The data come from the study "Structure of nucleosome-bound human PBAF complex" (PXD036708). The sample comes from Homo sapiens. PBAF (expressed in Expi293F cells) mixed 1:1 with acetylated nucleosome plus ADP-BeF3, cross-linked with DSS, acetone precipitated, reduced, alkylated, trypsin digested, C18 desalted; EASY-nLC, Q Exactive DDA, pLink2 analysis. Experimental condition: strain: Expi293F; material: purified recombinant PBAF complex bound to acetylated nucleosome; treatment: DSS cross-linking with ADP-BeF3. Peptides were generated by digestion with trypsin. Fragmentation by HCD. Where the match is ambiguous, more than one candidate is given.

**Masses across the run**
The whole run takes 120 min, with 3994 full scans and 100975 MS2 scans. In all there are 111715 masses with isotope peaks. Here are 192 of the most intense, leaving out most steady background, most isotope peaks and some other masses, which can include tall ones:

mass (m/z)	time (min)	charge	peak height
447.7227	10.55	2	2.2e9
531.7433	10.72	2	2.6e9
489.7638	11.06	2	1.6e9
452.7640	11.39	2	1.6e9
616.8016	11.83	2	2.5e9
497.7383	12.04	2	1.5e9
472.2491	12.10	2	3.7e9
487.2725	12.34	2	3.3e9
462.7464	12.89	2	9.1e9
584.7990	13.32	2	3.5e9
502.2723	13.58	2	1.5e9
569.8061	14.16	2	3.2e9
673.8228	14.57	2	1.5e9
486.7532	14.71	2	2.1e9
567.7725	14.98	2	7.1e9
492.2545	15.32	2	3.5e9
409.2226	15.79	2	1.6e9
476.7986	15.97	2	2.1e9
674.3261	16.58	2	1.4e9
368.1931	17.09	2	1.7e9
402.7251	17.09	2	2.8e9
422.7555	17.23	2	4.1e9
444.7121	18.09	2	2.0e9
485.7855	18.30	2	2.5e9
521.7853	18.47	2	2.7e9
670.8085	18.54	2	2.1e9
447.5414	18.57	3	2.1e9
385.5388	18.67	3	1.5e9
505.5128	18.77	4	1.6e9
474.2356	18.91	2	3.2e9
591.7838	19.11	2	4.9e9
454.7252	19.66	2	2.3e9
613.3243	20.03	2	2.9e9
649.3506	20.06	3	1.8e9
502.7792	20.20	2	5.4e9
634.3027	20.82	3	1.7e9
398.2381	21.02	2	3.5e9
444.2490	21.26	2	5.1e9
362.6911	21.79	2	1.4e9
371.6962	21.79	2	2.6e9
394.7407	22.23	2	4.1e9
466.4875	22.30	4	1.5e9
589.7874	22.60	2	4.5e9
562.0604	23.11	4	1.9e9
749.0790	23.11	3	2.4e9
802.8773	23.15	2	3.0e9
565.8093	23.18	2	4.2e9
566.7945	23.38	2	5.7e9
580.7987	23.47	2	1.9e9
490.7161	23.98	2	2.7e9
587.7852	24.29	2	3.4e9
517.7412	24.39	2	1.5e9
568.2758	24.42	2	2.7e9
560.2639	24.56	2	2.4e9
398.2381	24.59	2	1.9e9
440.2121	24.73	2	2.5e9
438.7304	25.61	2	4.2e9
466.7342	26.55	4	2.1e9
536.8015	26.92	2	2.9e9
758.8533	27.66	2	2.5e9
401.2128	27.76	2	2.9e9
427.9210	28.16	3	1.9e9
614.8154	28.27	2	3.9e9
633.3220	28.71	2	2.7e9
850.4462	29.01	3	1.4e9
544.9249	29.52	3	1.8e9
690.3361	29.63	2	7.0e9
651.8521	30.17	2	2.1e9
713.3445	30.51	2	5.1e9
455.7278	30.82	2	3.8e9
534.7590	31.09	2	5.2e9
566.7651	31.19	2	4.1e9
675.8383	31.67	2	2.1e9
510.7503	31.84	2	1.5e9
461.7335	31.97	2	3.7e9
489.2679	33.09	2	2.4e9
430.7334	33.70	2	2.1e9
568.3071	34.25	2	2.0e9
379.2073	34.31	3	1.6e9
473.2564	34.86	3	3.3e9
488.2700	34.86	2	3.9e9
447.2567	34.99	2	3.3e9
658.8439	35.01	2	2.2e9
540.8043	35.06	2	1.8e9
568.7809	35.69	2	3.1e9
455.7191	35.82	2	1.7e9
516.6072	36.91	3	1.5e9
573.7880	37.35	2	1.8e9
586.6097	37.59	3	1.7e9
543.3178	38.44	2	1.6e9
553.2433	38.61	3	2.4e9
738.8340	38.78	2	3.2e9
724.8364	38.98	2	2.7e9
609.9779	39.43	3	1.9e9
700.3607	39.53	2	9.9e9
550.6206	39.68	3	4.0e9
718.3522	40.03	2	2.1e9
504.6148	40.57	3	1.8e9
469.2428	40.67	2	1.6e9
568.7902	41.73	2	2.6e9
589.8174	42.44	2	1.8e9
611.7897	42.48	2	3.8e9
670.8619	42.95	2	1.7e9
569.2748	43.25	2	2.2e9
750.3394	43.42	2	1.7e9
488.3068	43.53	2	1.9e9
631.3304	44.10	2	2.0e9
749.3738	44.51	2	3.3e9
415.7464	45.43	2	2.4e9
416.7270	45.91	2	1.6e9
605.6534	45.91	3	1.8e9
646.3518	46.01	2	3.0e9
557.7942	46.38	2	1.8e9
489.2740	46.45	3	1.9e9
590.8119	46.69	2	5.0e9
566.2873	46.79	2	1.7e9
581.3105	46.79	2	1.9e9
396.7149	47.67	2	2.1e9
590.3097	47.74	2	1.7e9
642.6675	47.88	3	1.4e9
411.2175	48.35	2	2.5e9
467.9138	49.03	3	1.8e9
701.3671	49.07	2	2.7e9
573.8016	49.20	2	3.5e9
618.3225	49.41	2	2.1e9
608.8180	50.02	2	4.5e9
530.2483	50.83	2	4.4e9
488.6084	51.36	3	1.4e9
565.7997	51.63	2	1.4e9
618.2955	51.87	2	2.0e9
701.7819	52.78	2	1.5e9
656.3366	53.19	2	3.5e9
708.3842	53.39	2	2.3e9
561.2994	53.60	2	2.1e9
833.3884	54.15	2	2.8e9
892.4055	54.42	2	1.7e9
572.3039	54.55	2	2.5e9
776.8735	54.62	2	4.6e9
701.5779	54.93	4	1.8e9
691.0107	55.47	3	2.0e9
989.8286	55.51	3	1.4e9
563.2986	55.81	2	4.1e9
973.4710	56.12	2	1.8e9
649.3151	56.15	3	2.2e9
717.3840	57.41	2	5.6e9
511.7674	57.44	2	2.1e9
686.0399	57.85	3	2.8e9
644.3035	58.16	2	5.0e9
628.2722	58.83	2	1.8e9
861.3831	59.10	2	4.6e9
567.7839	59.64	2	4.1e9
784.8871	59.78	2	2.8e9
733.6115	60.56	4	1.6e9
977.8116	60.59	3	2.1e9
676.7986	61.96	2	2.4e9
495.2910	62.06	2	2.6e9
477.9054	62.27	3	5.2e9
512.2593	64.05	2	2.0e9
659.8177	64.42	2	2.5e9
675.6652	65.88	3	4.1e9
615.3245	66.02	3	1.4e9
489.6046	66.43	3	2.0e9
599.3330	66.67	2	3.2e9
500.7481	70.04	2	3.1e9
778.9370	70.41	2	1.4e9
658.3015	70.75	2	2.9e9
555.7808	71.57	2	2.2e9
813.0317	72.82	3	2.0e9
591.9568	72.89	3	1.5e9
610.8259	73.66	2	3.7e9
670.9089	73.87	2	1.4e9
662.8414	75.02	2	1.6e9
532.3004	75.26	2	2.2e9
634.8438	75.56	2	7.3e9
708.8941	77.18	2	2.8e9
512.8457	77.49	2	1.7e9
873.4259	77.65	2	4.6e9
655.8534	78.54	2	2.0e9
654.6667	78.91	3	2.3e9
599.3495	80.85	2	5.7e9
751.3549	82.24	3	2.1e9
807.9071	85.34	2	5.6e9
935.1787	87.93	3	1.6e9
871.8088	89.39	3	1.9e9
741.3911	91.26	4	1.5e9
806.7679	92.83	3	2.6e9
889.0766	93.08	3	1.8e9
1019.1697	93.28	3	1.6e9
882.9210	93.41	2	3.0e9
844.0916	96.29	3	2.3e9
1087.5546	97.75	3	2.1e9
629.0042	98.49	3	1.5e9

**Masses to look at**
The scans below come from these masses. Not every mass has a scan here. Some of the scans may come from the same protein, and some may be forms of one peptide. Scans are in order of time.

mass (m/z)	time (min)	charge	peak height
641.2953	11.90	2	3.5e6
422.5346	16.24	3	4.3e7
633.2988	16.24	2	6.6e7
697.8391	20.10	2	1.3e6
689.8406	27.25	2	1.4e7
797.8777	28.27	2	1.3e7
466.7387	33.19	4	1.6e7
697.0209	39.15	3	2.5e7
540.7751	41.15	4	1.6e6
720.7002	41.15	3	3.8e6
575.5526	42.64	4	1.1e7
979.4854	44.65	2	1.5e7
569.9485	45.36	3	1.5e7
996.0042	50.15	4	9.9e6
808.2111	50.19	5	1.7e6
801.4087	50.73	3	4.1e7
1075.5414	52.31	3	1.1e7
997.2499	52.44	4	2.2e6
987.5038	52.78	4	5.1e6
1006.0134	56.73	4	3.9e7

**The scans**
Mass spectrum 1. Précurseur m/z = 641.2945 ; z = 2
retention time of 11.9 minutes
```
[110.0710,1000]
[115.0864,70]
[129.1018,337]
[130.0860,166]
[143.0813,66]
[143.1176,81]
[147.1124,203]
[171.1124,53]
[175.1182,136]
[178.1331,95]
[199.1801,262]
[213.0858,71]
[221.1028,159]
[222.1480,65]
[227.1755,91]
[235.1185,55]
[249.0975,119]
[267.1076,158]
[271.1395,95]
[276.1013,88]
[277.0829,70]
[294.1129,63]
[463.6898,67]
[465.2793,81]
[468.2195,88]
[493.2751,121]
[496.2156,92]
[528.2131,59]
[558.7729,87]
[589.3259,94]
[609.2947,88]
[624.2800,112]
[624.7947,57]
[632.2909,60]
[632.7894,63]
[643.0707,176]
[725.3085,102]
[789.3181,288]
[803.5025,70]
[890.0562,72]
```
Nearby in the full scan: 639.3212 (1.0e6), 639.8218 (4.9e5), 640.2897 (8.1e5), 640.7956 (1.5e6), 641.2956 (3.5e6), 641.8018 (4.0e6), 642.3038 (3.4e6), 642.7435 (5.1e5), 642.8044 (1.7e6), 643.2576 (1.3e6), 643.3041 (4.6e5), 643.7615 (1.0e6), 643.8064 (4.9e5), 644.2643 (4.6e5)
Shortlist:
- LIEHPSSSHQM(+15.99) 0.99
Protein: AT-rich interactive domain-containing protein 2 (ARID2, Q68CP9)
What each peak is: {"y2": 294.11, "y7": 789.32, "y8++": 463.69, "y9++": 528.21, "b2": 227.18, "b4": 493.28, "b10++": 558.77, "y2-H2O": 276.10, "y2-NH3": 277.08, "y9-CH4SO++": 496.22, "a2": 199.18, "a4": 465.28, "precursor-CH4SO++": 609.29, "precursor-H2O++": 632.29, "precursor-NH3++": 632.79, "int. HP": 235.12, "int. EH-H2O": 249.10, "int. EH": 267.11, "imm(H)": 110.07}

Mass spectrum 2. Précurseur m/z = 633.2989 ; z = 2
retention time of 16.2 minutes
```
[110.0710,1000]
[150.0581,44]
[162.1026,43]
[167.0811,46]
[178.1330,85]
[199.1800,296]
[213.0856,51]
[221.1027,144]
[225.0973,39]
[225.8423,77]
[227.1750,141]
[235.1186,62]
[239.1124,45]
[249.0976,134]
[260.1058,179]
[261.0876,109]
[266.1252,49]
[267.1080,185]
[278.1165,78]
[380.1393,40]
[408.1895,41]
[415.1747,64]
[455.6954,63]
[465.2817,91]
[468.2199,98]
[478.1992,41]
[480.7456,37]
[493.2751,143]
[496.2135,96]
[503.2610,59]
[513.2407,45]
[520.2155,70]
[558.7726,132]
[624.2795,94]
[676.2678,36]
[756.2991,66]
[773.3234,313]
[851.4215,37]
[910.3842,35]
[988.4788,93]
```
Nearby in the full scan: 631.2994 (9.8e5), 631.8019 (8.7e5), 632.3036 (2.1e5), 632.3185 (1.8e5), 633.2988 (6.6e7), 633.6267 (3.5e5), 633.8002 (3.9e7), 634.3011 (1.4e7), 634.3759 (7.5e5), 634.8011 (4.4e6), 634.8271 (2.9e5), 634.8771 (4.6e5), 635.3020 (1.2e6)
Compared with scan 1, this peptide measures about 15.99 Da lighter. The peaks in common include scan 1's b2, b4 and b10++. Moved by the same mass, divided by the ion's charge: scan 1's y2 to 278.12, y7 to 773.32, y8++ to 455.70, y9++ to 520.22.
Shortlist:
- LIEHPSSSHQM 0.99
Protein: AT-rich interactive domain-containing protein 2 (ARID2, Q68CP9)
What each peak is: {"y1": 150.06, "y2": 278.12, "y3": 415.17, "y6": 676.27, "y7": 773.32, "y8": 910.38, "y8++": 455.70, "y9++": 520.22, "b2": 227.18, "b4": 493.28, "b8": 851.42, "b9": 988.48, "b10++": 558.77, "y2-H2O": 260.11, "y2-NH3": 261.09, "y7-NH3": 756.30, "a2": 199.18, "a4": 465.28, "int. SH": 225.10, "int. HP": 235.12, "int. EH-CO": 239.11, "int. EH-H2O": 249.10, "int. HQ": 266.13, "int. EH": 267.11, "int. PSSSH": 496.21, "imm(H)": 110.07}

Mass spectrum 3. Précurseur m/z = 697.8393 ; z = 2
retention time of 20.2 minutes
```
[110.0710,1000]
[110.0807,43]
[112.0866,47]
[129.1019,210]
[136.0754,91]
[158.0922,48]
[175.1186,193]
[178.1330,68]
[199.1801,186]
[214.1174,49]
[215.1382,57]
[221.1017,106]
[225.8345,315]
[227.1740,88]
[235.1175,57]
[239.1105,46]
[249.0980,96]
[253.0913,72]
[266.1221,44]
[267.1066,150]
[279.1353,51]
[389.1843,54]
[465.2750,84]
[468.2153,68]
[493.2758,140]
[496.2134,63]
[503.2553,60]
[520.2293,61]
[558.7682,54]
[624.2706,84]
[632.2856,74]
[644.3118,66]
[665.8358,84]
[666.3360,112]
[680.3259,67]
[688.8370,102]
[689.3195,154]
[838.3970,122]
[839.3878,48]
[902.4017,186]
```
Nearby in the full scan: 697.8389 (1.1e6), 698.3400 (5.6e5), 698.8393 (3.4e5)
Compared with scan 1, the neutral mass is about 113.09 Da heavier. Shared peaks include scan 1's b2, b4 and b10++. Moved by the same mass, divided by the ion's charge: that scan's y7 to 902.40 (y8 here), y8++ to 520.23 (y9++ here).
Shortlist:
- LIEHPSSSHQM(+15.99)L 0.70
Protein: AT-rich interactive domain-containing protein 2 (ARID2, Q68CP9), if the peptide is right
What each peak is: {"y2": 279.14, "y8": 902.40, "y9++": 520.23, "b2": 227.17, "b4": 493.28, "b10++": 558.77, "b11++": 632.29, "y2-CH4SO": 215.14, "y3-H2O": 389.18, "y8-CH4SO": 838.40, "a2": 199.18, "a4": 465.28, "precursor-CH4SO++": 665.84, "precursor-H2O++": 688.84, "precursor-NH3++": 689.32, "int. HP": 235.12, "int. EH-CO": 239.11, "int. EH-H2O": 249.10, "int. HQ": 266.12, "int. EH": 267.11, "int. PSSSH": 496.21, "int. PSSSHQ": 624.27, "imm(H)": 110.07, "precursor-CH4SO++ isotope": 666.34}

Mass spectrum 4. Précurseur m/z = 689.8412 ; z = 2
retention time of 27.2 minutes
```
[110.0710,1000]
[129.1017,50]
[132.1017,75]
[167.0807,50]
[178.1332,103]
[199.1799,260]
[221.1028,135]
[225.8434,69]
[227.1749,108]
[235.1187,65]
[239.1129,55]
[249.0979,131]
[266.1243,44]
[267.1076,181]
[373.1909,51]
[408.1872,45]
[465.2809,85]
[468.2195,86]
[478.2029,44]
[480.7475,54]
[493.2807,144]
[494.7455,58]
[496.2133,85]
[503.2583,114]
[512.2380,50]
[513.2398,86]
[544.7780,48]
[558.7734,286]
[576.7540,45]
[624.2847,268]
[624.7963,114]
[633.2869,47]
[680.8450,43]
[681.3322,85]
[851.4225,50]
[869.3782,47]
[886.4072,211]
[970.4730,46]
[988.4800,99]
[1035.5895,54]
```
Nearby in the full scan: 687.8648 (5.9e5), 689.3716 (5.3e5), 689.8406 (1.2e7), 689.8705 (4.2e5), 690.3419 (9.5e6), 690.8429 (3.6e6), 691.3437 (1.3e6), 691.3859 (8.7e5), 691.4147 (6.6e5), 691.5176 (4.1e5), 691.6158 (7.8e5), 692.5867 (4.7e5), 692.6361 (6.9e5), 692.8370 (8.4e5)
Relative to scan 2, this peptide measures about 113.08 Da heavier. Recurring here: scan 2's b2, b4, b8, b9 and b10++. Moved by the same mass, divided by the ion's charge: scan 2's y7 to 886.41 (y8 here), y8++ to 512.24 (y9++ here), y9++ to 576.75 (y10++ here).
Shortlist:
- LIEHPSSSHQML 0.99
Protein: AT-rich interactive domain-containing protein 2 (ARID2, Q68CP9)
What each peak is: {"y1": 132.10, "y8": 886.41, "y9++": 512.24, "y10++": 576.75, "b2": 227.17, "b4": 493.28, "b8": 851.42, "b9": 988.48, "b9++": 494.75, "b10++": 558.77, "y3-H2O": 373.19, "y8-NH3": 869.38, "b9-H2O": 970.47, "a2": 199.18, "a4": 465.28, "precursor-NH3++": 681.33, "int. HP": 235.12, "int. EH-CO": 239.11, "int. EH-H2O": 249.10, "int. HQ": 266.12, "int. EH": 267.11, "int. PSSSH": 496.21, "imm(H)": 110.07}

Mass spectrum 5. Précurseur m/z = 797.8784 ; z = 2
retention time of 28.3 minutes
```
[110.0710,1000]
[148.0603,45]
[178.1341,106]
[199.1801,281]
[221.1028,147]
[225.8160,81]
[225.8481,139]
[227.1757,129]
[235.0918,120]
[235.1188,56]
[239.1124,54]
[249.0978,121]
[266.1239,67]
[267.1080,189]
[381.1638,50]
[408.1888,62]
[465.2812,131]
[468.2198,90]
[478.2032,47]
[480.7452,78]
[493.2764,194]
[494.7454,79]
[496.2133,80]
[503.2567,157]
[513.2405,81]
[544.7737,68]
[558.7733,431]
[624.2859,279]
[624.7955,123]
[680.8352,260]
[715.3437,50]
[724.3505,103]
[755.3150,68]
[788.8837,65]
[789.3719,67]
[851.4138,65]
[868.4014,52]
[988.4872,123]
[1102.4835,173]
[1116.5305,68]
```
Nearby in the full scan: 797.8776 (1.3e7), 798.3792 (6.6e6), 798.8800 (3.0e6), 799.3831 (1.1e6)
Relative to scan 4, this peptide measures about 216.07 Da heavier. Recurring here: scan 4's b2, b4, b8, b9, b9++ and b10++. Moved by the same mass: scan 4's y8 to 1102.48 (y10 here).
Shortlist:
- LIEHPSSSHQMLSE 0.99
Protein: AT-rich interactive domain-containing protein 2 (ARID2, Q68CP9)
What each peak is: {"y1": 148.06, "y2": 235.09, "y10": 1102.48, "b2": 227.18, "b4": 493.28, "b8": 851.41, "b9": 988.49, "b9++": 494.75, "b10": 1116.53, "b10++": 558.77, "b11++": 624.29, "b12++": 680.84, "b13++": 724.35, "b13-H2O++": 715.34, "a2": 199.18, "a4": 465.28, "precursor-H2O++": 788.88, "precursor-NH3++": 789.37, "int. HP": 235.12, "int. EH-CO": 239.11, "int. EH-H2O": 249.10, "int. HQ": 266.12, "int. EH": 267.11, "int. PSSSH": 496.21, "imm(H)": 110.07}

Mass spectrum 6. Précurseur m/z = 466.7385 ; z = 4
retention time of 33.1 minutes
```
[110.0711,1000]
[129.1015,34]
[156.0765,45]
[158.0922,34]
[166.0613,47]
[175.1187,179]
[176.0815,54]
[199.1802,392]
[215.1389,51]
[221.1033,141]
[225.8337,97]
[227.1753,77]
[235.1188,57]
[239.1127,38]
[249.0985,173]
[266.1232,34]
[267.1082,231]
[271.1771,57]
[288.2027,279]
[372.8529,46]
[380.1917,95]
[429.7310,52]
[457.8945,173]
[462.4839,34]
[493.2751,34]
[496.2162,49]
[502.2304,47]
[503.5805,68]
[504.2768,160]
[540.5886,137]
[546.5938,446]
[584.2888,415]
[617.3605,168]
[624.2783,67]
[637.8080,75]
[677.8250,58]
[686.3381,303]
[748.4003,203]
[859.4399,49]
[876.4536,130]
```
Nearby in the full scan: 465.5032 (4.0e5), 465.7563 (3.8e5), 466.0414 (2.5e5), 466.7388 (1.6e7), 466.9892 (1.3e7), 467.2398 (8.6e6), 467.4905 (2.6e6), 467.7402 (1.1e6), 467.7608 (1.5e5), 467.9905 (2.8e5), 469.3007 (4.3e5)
Relative to scan 5, the neutral mass is about 269.18 Da heavier. Shared peaks include that scan's b2 and b4. Moved by the same mass: that scan's y2 to 504.28 (y4 here).
Shortlist:
- LIEHPSSSHQMLSEIR 0.99
Protein: AT-rich interactive domain-containing protein 2 (ARID2, Q68CP9)
What each peak is: {"y1": 175.12, "y2": 288.20, "y4": 504.28, "y5": 617.36, "y6": 748.40, "y7": 876.45, "y11++": 637.81, "y12++": 686.34, "y12+++": 457.89, "y13+++": 503.58, "y14+++": 546.59, "y15+++": 584.29, "b2": 227.18, "b4": 493.28, "b10+++": 372.85, "y1-NH3": 158.09, "y2-NH3": 271.18, "y7-NH3": 859.44, "y7-H2O++": 429.73, "y12-NH3++": 677.83, "a2": 199.18, "precursor-NH3++++": 462.48, "int. HP": 235.12, "int. EH-CO": 239.11, "int. EH-H2O": 249.10, "int. HQ": 266.12, "int. EH": 267.11, "int. IEH": 380.19, "int. PSSSH": 496.22, "imm(H)": 110.07}

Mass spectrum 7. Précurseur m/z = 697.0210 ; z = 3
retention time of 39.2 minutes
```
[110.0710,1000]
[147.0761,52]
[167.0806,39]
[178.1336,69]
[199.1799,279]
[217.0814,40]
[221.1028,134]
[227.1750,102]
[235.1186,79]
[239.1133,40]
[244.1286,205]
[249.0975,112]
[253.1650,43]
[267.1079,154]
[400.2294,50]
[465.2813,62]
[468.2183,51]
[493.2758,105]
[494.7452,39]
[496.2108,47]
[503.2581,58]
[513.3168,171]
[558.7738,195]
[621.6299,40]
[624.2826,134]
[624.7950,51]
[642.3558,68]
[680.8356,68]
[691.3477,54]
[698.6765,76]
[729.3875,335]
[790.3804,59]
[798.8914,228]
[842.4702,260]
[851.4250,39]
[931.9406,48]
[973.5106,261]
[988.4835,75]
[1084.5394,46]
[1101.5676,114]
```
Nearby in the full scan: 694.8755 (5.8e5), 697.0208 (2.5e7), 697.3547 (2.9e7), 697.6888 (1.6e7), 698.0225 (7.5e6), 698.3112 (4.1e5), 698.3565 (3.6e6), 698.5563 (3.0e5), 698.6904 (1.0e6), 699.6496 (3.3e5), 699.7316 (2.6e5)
Compared with scan 6, the neutral mass is about 225.12 Da heavier. Shared peaks include that scan's b2 and b4. Shifted by that mass: scan 6's y1 to 400.23 (y3 here), y2 to 513.32 (y4 here), y4 to 729.39 (y6 here), y5 to 842.47 (y7 here), y6 to 973.51 (y8 here).
Shortlist:
- LIEHPSSSHQMLSEIRPQ 0.99
Protein: AT-rich interactive domain-containing protein 2 (ARID2, Q68CP9)
What each peak is: {"y1": 147.08, "y2": 244.13, "y3": 400.23, "y4": 513.32, "y5": 642.36, "y6": 729.39, "y7": 842.47, "y8": 973.51, "y9": 1101.57, "y14++": 798.89, "y16++": 931.94, "y16+++": 621.63, "b2": 227.18, "b4": 493.28, "b8": 851.43, "b9": 988.48, "b9++": 494.75, "b10++": 558.77, "b12++": 680.84, "y9-NH3": 1084.54, "y14-NH3++": 790.38, "a2": 199.18, "a4": 465.28, "precursor-NH3+++": 691.35, "int. SE": 217.08, "int. HP": 235.12, "int. EH-CO": 239.11, "int. EH-H2O": 249.10, "int. EH": 267.11, "int. PSSSH": 496.21, "imm(H)": 110.07}

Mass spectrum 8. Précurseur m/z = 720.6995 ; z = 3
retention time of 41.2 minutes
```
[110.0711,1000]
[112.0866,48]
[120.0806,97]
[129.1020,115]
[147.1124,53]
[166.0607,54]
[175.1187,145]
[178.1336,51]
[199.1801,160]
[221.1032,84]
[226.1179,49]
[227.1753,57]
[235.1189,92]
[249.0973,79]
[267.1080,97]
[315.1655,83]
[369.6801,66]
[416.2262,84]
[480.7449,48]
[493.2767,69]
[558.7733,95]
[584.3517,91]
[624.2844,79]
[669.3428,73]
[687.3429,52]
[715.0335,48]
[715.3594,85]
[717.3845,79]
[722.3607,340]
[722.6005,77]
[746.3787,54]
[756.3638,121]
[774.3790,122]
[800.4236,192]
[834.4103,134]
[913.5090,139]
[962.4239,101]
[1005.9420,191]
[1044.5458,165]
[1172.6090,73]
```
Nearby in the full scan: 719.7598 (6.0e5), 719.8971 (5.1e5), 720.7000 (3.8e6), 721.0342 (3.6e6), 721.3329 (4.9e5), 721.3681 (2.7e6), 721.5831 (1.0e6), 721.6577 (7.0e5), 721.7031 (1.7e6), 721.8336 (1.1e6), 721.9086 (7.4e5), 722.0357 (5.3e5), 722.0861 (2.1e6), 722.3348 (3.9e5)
Compared with scan 7, the neutral mass is about 71.04 Da heavier. Recurring here: that scan's b2, b4 and b10++. Moved by the same mass: that scan's y2 to 315.17 (y3 here), y4 to 584.35 (y5 here), y6 to 800.42 (y7 here), y7 to 913.51 (y8 here), y8 to 1044.55 (y9 here).
Shortlist:
- LIEHPSSSHQMLSEIRPQA 0.90
Protein: AT-rich interactive domain-containing protein 2 (ARID2, Q68CP9)
What each peak is: {"y3": 315.17, "y5": 584.35, "y7": 800.42, "y8": 913.51, "y9": 1044.55, "y10": 1172.61, "y15++": 834.41, "b2": 227.18, "b4": 493.28, "b10++": 558.77, "b7-H2O": 746.38, "a2": 199.18, "int. PQ": 226.12, "int. HP": 235.12, "int. EH-H2O": 249.10, "int. EH": 267.11, "imm(H)": 110.07, "imm(R-NH3)": 112.09}

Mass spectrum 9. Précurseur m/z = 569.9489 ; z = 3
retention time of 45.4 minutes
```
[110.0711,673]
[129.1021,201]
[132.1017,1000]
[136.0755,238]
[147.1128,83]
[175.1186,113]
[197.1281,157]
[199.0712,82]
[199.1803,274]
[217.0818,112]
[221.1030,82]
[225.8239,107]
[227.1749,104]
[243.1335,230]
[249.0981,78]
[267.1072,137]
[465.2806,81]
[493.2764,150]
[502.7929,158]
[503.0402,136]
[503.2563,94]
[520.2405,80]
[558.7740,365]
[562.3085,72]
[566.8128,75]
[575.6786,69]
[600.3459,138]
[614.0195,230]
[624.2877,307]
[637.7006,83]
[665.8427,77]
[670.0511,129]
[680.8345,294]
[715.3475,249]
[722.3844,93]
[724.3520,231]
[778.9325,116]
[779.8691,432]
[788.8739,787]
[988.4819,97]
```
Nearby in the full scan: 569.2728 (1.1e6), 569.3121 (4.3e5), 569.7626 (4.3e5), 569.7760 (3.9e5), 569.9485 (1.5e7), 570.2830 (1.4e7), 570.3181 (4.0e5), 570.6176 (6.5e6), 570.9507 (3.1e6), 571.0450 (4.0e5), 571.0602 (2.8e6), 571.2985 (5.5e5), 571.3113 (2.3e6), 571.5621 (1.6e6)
Compared with scan 5, this peptide measures about 113.08 Da heavier. Recurring here: that scan's b2, b4, b9, b10++, b11++, b12++ and b13++.
Shortlist:
- LIEHPSSSHQMLSEI 0.99
Protein: AT-rich interactive domain-containing protein 2 (ARID2, Q68CP9)
What each peak is: {"y1": 132.10, "b2": 227.17, "b4": 493.28, "b9": 988.48, "b10++": 558.77, "b11++": 624.29, "b12++": 680.83, "b13++": 724.35, "b14++": 788.87, "y2-H2O": 243.13, "b13-H2O++": 715.35, "b14-H2O++": 779.87, "a2": 199.18, "a4": 465.28, "int. SE-H2O": 199.07, "int. SE": 217.08, "int. EH-H2O": 249.10, "int. EH": 267.11, "imm(H)": 110.07}

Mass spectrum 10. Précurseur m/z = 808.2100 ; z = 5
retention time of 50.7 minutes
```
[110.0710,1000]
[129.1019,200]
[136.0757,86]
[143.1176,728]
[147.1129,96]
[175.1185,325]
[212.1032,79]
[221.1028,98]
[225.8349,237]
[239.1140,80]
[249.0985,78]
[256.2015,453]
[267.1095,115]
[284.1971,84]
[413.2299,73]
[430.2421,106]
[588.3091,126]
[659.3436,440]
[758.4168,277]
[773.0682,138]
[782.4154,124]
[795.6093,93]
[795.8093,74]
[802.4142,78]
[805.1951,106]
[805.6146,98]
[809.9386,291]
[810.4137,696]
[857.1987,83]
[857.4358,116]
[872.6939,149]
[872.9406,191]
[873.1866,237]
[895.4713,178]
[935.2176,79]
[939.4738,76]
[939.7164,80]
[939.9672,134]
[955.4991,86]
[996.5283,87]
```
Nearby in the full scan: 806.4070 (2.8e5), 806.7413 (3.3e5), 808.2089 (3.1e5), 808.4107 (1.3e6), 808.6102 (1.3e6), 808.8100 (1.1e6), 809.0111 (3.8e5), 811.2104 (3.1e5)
Shortlist: unidentified

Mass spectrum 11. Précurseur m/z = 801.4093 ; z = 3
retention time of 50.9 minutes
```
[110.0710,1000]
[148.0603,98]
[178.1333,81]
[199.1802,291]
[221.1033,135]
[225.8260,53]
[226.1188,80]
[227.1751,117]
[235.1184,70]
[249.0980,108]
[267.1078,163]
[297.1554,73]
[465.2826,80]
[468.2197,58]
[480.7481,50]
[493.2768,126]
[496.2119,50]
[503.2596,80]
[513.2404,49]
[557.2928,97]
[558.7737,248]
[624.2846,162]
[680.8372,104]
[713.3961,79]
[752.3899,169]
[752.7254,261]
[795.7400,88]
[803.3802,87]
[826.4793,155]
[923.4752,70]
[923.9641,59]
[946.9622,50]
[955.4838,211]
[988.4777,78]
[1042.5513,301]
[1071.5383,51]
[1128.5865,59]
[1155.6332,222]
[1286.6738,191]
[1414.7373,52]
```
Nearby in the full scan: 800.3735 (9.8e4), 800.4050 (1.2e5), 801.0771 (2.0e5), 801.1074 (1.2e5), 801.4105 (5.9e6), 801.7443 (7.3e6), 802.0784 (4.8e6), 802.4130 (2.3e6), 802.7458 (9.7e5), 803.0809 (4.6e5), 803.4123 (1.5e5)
Relative to scan 8, the neutral mass is about 242.13 Da heavier. Recurring here: scan 8's b2, b4 and b10++. Moved by the same mass: scan 8's y3 to 557.29 (y5 here), y5 to 826.48 (y7 here), y7 to 1042.55 (y9 here), y8 to 1155.63 (y10 here), y9 to 1286.67 (y11 here).
Shortlist:
- LIEHPSSSHQMLSEIRPQAIE 0.99
Protein: AT-rich interactive domain-containing protein 2 (ARID2, Q68CP9)
What each peak is: {"y1": 148.06, "y5": 557.29, "y6": 713.40, "y7": 826.48, "y9": 1042.55, "y10": 1155.63, "y11": 1286.67, "y12": 1414.74, "y17++": 955.48, "b2": 227.18, "b4": 493.28, "b9": 988.48, "b10++": 558.77, "b12++": 680.84, "b16++": 923.48, "b19++": 1071.54, "y17-NH3++": 946.96, "a2": 199.18, "a4": 465.28, "precursor-NH3+++": 795.74, "int. PQ": 226.12, "int. HP": 235.12, "int. EH-H2O": 249.10, "int. EH": 267.11, "int. PQA": 297.16, "int. PSSSH": 496.21, "imm(H)": 110.07}

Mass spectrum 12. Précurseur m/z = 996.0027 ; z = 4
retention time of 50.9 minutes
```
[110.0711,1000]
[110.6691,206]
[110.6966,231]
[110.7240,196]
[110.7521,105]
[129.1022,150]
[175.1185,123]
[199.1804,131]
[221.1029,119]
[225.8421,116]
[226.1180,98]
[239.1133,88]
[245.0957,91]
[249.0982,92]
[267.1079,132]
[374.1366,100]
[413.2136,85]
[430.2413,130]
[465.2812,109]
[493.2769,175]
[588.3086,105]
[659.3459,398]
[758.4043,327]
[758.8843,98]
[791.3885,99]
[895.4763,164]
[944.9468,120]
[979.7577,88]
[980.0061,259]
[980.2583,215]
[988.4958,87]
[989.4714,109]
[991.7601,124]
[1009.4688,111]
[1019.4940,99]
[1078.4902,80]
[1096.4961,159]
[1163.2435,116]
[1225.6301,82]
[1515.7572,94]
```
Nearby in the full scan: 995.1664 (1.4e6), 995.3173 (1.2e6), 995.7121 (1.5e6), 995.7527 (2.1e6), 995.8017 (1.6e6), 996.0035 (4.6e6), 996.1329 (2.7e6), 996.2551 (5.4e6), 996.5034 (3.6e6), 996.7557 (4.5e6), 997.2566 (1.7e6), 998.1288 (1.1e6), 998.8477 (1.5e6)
Shortlist:
- LIEHPSSSHQM(+15.99)LSEIRPQAIEQVQTQTHVASAPASR via the M+1 peak 0.70
- LIEHPSSSHQM(+15.99)LSEIRPQAIEQ(+0.98)VQTQTHVASAPASR 0.05
The extra dalton could be deamidation or an isotope peak.
Protein: AT-rich interactive domain-containing protein 2 (ARID2, Q68CP9), if the peptide is right
What each peak is, assuming the first: {"y1": 175.12, "y4": 430.24, "y6": 588.31, "y7": 659.35, "y8": 758.40, "y9": 895.48, "y12": 1225.63, "y32+++": 1163.24, "b4": 493.28, "b9": 988.50, "b17++": 980.01, "y4-NH3": 413.21, "a2": 199.18, "a4": 465.28, "precursor-CH4SO++++": 979.76, "int. TH-H2O": 221.10, "int. PQ": 226.12, "int. TH": 239.11, "int. EH-H2O": 249.10, "int. EH": 267.11, "imm(H)": 110.07}

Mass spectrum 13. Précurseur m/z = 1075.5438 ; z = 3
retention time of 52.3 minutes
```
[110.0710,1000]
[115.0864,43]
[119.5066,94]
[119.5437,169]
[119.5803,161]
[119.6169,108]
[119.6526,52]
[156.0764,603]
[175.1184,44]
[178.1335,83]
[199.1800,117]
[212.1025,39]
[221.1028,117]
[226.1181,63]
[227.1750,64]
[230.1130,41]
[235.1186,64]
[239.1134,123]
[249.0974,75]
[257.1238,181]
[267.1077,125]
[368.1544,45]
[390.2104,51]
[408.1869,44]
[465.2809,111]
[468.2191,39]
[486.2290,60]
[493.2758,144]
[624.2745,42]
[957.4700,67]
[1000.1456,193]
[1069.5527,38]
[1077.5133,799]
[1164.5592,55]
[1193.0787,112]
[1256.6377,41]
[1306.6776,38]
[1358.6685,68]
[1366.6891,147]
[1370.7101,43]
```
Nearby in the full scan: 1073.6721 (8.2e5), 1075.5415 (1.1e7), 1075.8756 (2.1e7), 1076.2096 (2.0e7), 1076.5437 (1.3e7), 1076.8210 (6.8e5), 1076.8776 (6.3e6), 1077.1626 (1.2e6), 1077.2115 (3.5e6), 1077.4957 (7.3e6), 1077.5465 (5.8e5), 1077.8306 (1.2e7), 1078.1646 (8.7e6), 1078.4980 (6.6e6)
Relative to scan 7, this peptide measures about 1135.57 Da heavier. The peaks in common include scan 7's b2 and b4. Moved by the same mass, divided by the ion's charge: that scan's y16+++ to 1000.15 (y26+++ here).
Shortlist:
- LIEHPSSSHQMLSEIRPQAIEQVQTQTH 0.60
Protein: AT-rich interactive domain-containing protein 2 (ARID2, Q68CP9), if the peptide is right
What each peak is: {"y1": 156.08, "y2": 257.12, "y4": 486.23, "y26+++": 1000.15, "b2": 227.18, "b4": 493.28, "b22++": 1256.64, "y2-H2O": 239.11, "y3-NH3": 368.15, "y4-H2O": 468.22, "a2": 199.18, "a4": 465.28, "int. QT-H2O": 212.10, "int. PQ": 226.12, "int. QT": 230.11, "int. HP": 235.12, "int. EH-H2O": 249.10, "int. EH": 267.11, "int. PSSSHQ": 624.27, "imm(H)": 110.07}

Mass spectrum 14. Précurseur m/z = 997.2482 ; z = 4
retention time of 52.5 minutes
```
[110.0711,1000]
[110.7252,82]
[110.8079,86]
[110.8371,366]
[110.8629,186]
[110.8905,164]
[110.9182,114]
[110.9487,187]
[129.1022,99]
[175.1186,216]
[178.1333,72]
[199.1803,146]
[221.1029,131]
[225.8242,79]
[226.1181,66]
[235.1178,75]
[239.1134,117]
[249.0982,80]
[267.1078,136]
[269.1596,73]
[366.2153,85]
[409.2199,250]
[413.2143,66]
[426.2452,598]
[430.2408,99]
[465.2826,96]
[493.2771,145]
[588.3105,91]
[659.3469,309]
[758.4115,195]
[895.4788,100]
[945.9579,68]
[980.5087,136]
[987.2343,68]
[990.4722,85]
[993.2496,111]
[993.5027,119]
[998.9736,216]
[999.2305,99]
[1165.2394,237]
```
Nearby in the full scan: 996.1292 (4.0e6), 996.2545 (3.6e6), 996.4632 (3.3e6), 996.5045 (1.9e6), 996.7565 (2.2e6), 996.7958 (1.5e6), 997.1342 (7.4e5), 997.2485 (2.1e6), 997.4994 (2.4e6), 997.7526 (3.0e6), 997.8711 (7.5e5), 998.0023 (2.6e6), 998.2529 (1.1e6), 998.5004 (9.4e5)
Shortlist:
- LIEHPSSSHQMLSEIRPQAIEQVQTQTHVASAPASR, carrying a sodium ion in place of a proton (+21.982 Da) at an undetermined site 0.40
Protein: AT-rich interactive domain-containing protein 2 (ARID2, Q68CP9), if the peptide is right
What each peak is: {"y1": 175.12, "y4": 430.24, "y6": 588.31, "y7": 659.35, "y8": 758.41, "y9": 895.48, "y12+++": 409.22, "y32+++": 1165.24, "b4": 493.28, "y4-NH3": 413.21, "a2": 199.18, "a4": 465.28, "int. TH-H2O": 221.10, "int. PQ": 226.12, "int. HP": 235.12, "int. TH": 239.11, "int. EH-H2O": 249.10, "int. EH": 267.11, "imm(H)": 110.07}

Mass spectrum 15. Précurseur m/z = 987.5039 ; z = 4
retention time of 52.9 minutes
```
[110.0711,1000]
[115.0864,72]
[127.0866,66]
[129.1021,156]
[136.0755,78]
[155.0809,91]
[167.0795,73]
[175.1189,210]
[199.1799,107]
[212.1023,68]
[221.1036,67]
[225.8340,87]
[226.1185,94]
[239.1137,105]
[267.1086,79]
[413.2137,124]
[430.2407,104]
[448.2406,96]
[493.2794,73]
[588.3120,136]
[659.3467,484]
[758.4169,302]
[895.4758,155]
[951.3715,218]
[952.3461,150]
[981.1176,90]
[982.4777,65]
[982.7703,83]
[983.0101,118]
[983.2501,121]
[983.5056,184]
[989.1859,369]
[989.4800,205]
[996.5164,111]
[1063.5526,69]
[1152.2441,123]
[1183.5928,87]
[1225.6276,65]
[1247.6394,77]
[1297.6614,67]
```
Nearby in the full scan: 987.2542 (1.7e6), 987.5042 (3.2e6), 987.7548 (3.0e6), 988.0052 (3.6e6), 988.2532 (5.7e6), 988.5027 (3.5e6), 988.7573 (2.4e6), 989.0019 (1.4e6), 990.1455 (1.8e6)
Shortlist:
- LIEHPSSSHQMLSEIRPQAIEQ(-17.03)VQTQTHVASAPASR 0.10
- LIEHPSSSHQ(-17.03)MLSEIRPQAIEQVQTQTHVASAPASR 0.10
- LIEHPSSSHQMLSEIRPQ(-17.03)AIEQVQTQTHVASAPASR 0.10
Too few site-determining ions to place the modification firmly.
Protein: AT-rich interactive domain-containing protein 2 (ARID2, Q68CP9), if the peptide is right
What each peak is, assuming the first: {"y1": 175.12, "y4": 430.24, "y6": 588.31, "y7": 659.35, "y8": 758.42, "y9": 895.48, "y9++": 448.24, "y10": 996.52, "y12": 1225.63, "y32+++": 1152.24, "b4": 493.28, "b23++": 1297.66, "y4-NH3": 413.21, "b21-H2O++": 1183.59, "a2": 199.18, "precursor-NH3++++": 983.25, "int. TH-H2O": 221.10, "int. PQ": 226.12, "int. TH": 239.11, "int. EH": 267.11, "imm(H)": 110.07, "precursor-NH3++++ isotope": 983.51}

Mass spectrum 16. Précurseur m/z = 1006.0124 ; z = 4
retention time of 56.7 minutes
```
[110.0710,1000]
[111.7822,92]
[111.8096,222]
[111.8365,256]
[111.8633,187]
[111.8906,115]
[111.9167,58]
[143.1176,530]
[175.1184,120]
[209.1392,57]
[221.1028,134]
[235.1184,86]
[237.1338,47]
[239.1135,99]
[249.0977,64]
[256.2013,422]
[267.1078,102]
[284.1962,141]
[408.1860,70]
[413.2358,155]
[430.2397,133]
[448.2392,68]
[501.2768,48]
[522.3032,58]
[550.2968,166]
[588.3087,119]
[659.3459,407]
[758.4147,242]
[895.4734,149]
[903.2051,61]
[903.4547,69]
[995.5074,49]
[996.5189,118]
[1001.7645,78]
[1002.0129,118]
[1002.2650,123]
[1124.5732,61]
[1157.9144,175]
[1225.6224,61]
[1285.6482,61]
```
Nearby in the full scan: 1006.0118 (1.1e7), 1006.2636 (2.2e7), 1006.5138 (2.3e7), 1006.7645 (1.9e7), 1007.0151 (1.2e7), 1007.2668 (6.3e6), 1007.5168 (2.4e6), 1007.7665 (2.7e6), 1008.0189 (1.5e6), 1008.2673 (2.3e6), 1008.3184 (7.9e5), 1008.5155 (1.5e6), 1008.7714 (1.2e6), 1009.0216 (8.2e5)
Shortlist:
- (+57.02)-LIEHPSSSHQMLSEIRPQAIEQVQTQTHVASAPASR 0.40
Protein: AT-rich interactive domain-containing protein 2 (ARID2, Q68CP9), if the peptide is right
What each peak is: {"y1": 175.12, "y4": 430.24, "y5": 501.28, "y6": 588.31, "y7": 659.35, "y8": 758.41, "y9": 895.47, "y9++": 448.24, "y10": 996.52, "y11": 1124.57, "y12": 1225.62, "y32+++": 1157.91, "b2": 284.20, "b3": 413.24, "b4": 550.30, "y17-NH3++": 903.45, "a1": 143.12, "a2": 256.20, "a4": 522.30, "int. HV-CO": 209.14, "int. TH-H2O": 221.10, "int. HP": 235.12, "int. HV": 237.13, "int. TH": 239.11, "int. EH-H2O": 249.10, "int. EH": 267.11, "imm(H)": 110.07}

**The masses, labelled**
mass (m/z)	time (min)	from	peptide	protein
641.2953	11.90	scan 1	LIEHPSSSHQM(+15.99)	ARID2
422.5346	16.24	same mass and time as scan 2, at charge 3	LIEHPSSSHQM	ARID2
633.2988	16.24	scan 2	LIEHPSSSHQM	ARID2
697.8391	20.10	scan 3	LIEHPSSSHQM(+15.99)L (uncertain)	ARID2, if the peptide is right
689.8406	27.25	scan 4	LIEHPSSSHQML	ARID2
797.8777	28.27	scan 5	LIEHPSSSHQMLSE	ARID2
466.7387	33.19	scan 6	LIEHPSSSHQMLSEIR	ARID2
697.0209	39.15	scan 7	LIEHPSSSHQMLSEIRPQ	ARID2
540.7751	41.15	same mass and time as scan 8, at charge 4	LIEHPSSSHQMLSEIRPQA	ARID2
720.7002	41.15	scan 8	LIEHPSSSHQMLSEIRPQA	ARID2
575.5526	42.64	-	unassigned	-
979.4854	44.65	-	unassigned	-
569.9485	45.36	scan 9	LIEHPSSSHQMLSEI	ARID2
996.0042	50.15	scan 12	LIEHPSSSHQM(+15.99)LSEIRPQAIEQVQTQTHVASAPASR via the M+1 peak (uncertain)	ARID2, if the peptide is right
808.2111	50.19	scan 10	unassigned	-
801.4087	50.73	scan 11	LIEHPSSSHQMLSEIRPQAIE	ARID2
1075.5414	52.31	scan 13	LIEHPSSSHQMLSEIRPQAIEQVQTQTH (uncertain)	ARID2, if the peptide is right
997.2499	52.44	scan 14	LIEHPSSSHQMLSEIRPQAIEQVQTQTHVASAPASR with a sodium ion in place of a proton (+21.982 Da); the site is not settled (only a guess)	ARID2, if the peptide is right
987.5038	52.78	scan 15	LIEHPSSSHQMLSEIRPQAIEQ(-17.03)VQTQTHVASAPASR (only a guess)	ARID2, if the peptide is right
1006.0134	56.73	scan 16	(+57.02)-LIEHPSSSHQMLSEIRPQAIEQVQTQTHVASAPASR (only a guess)	ARID2, if the peptide is right

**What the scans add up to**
- Scans 1, 2, 4, 5, 6, 7, 8, 9 and 11: 8 peptides of AT-rich interactive domain-containing protein 2 (ARID2, Q68CP9). These scans cover residues 467-487 of its 1835 residues. Scans 3, 12, 13, 14, 15 and 16 may belong here too.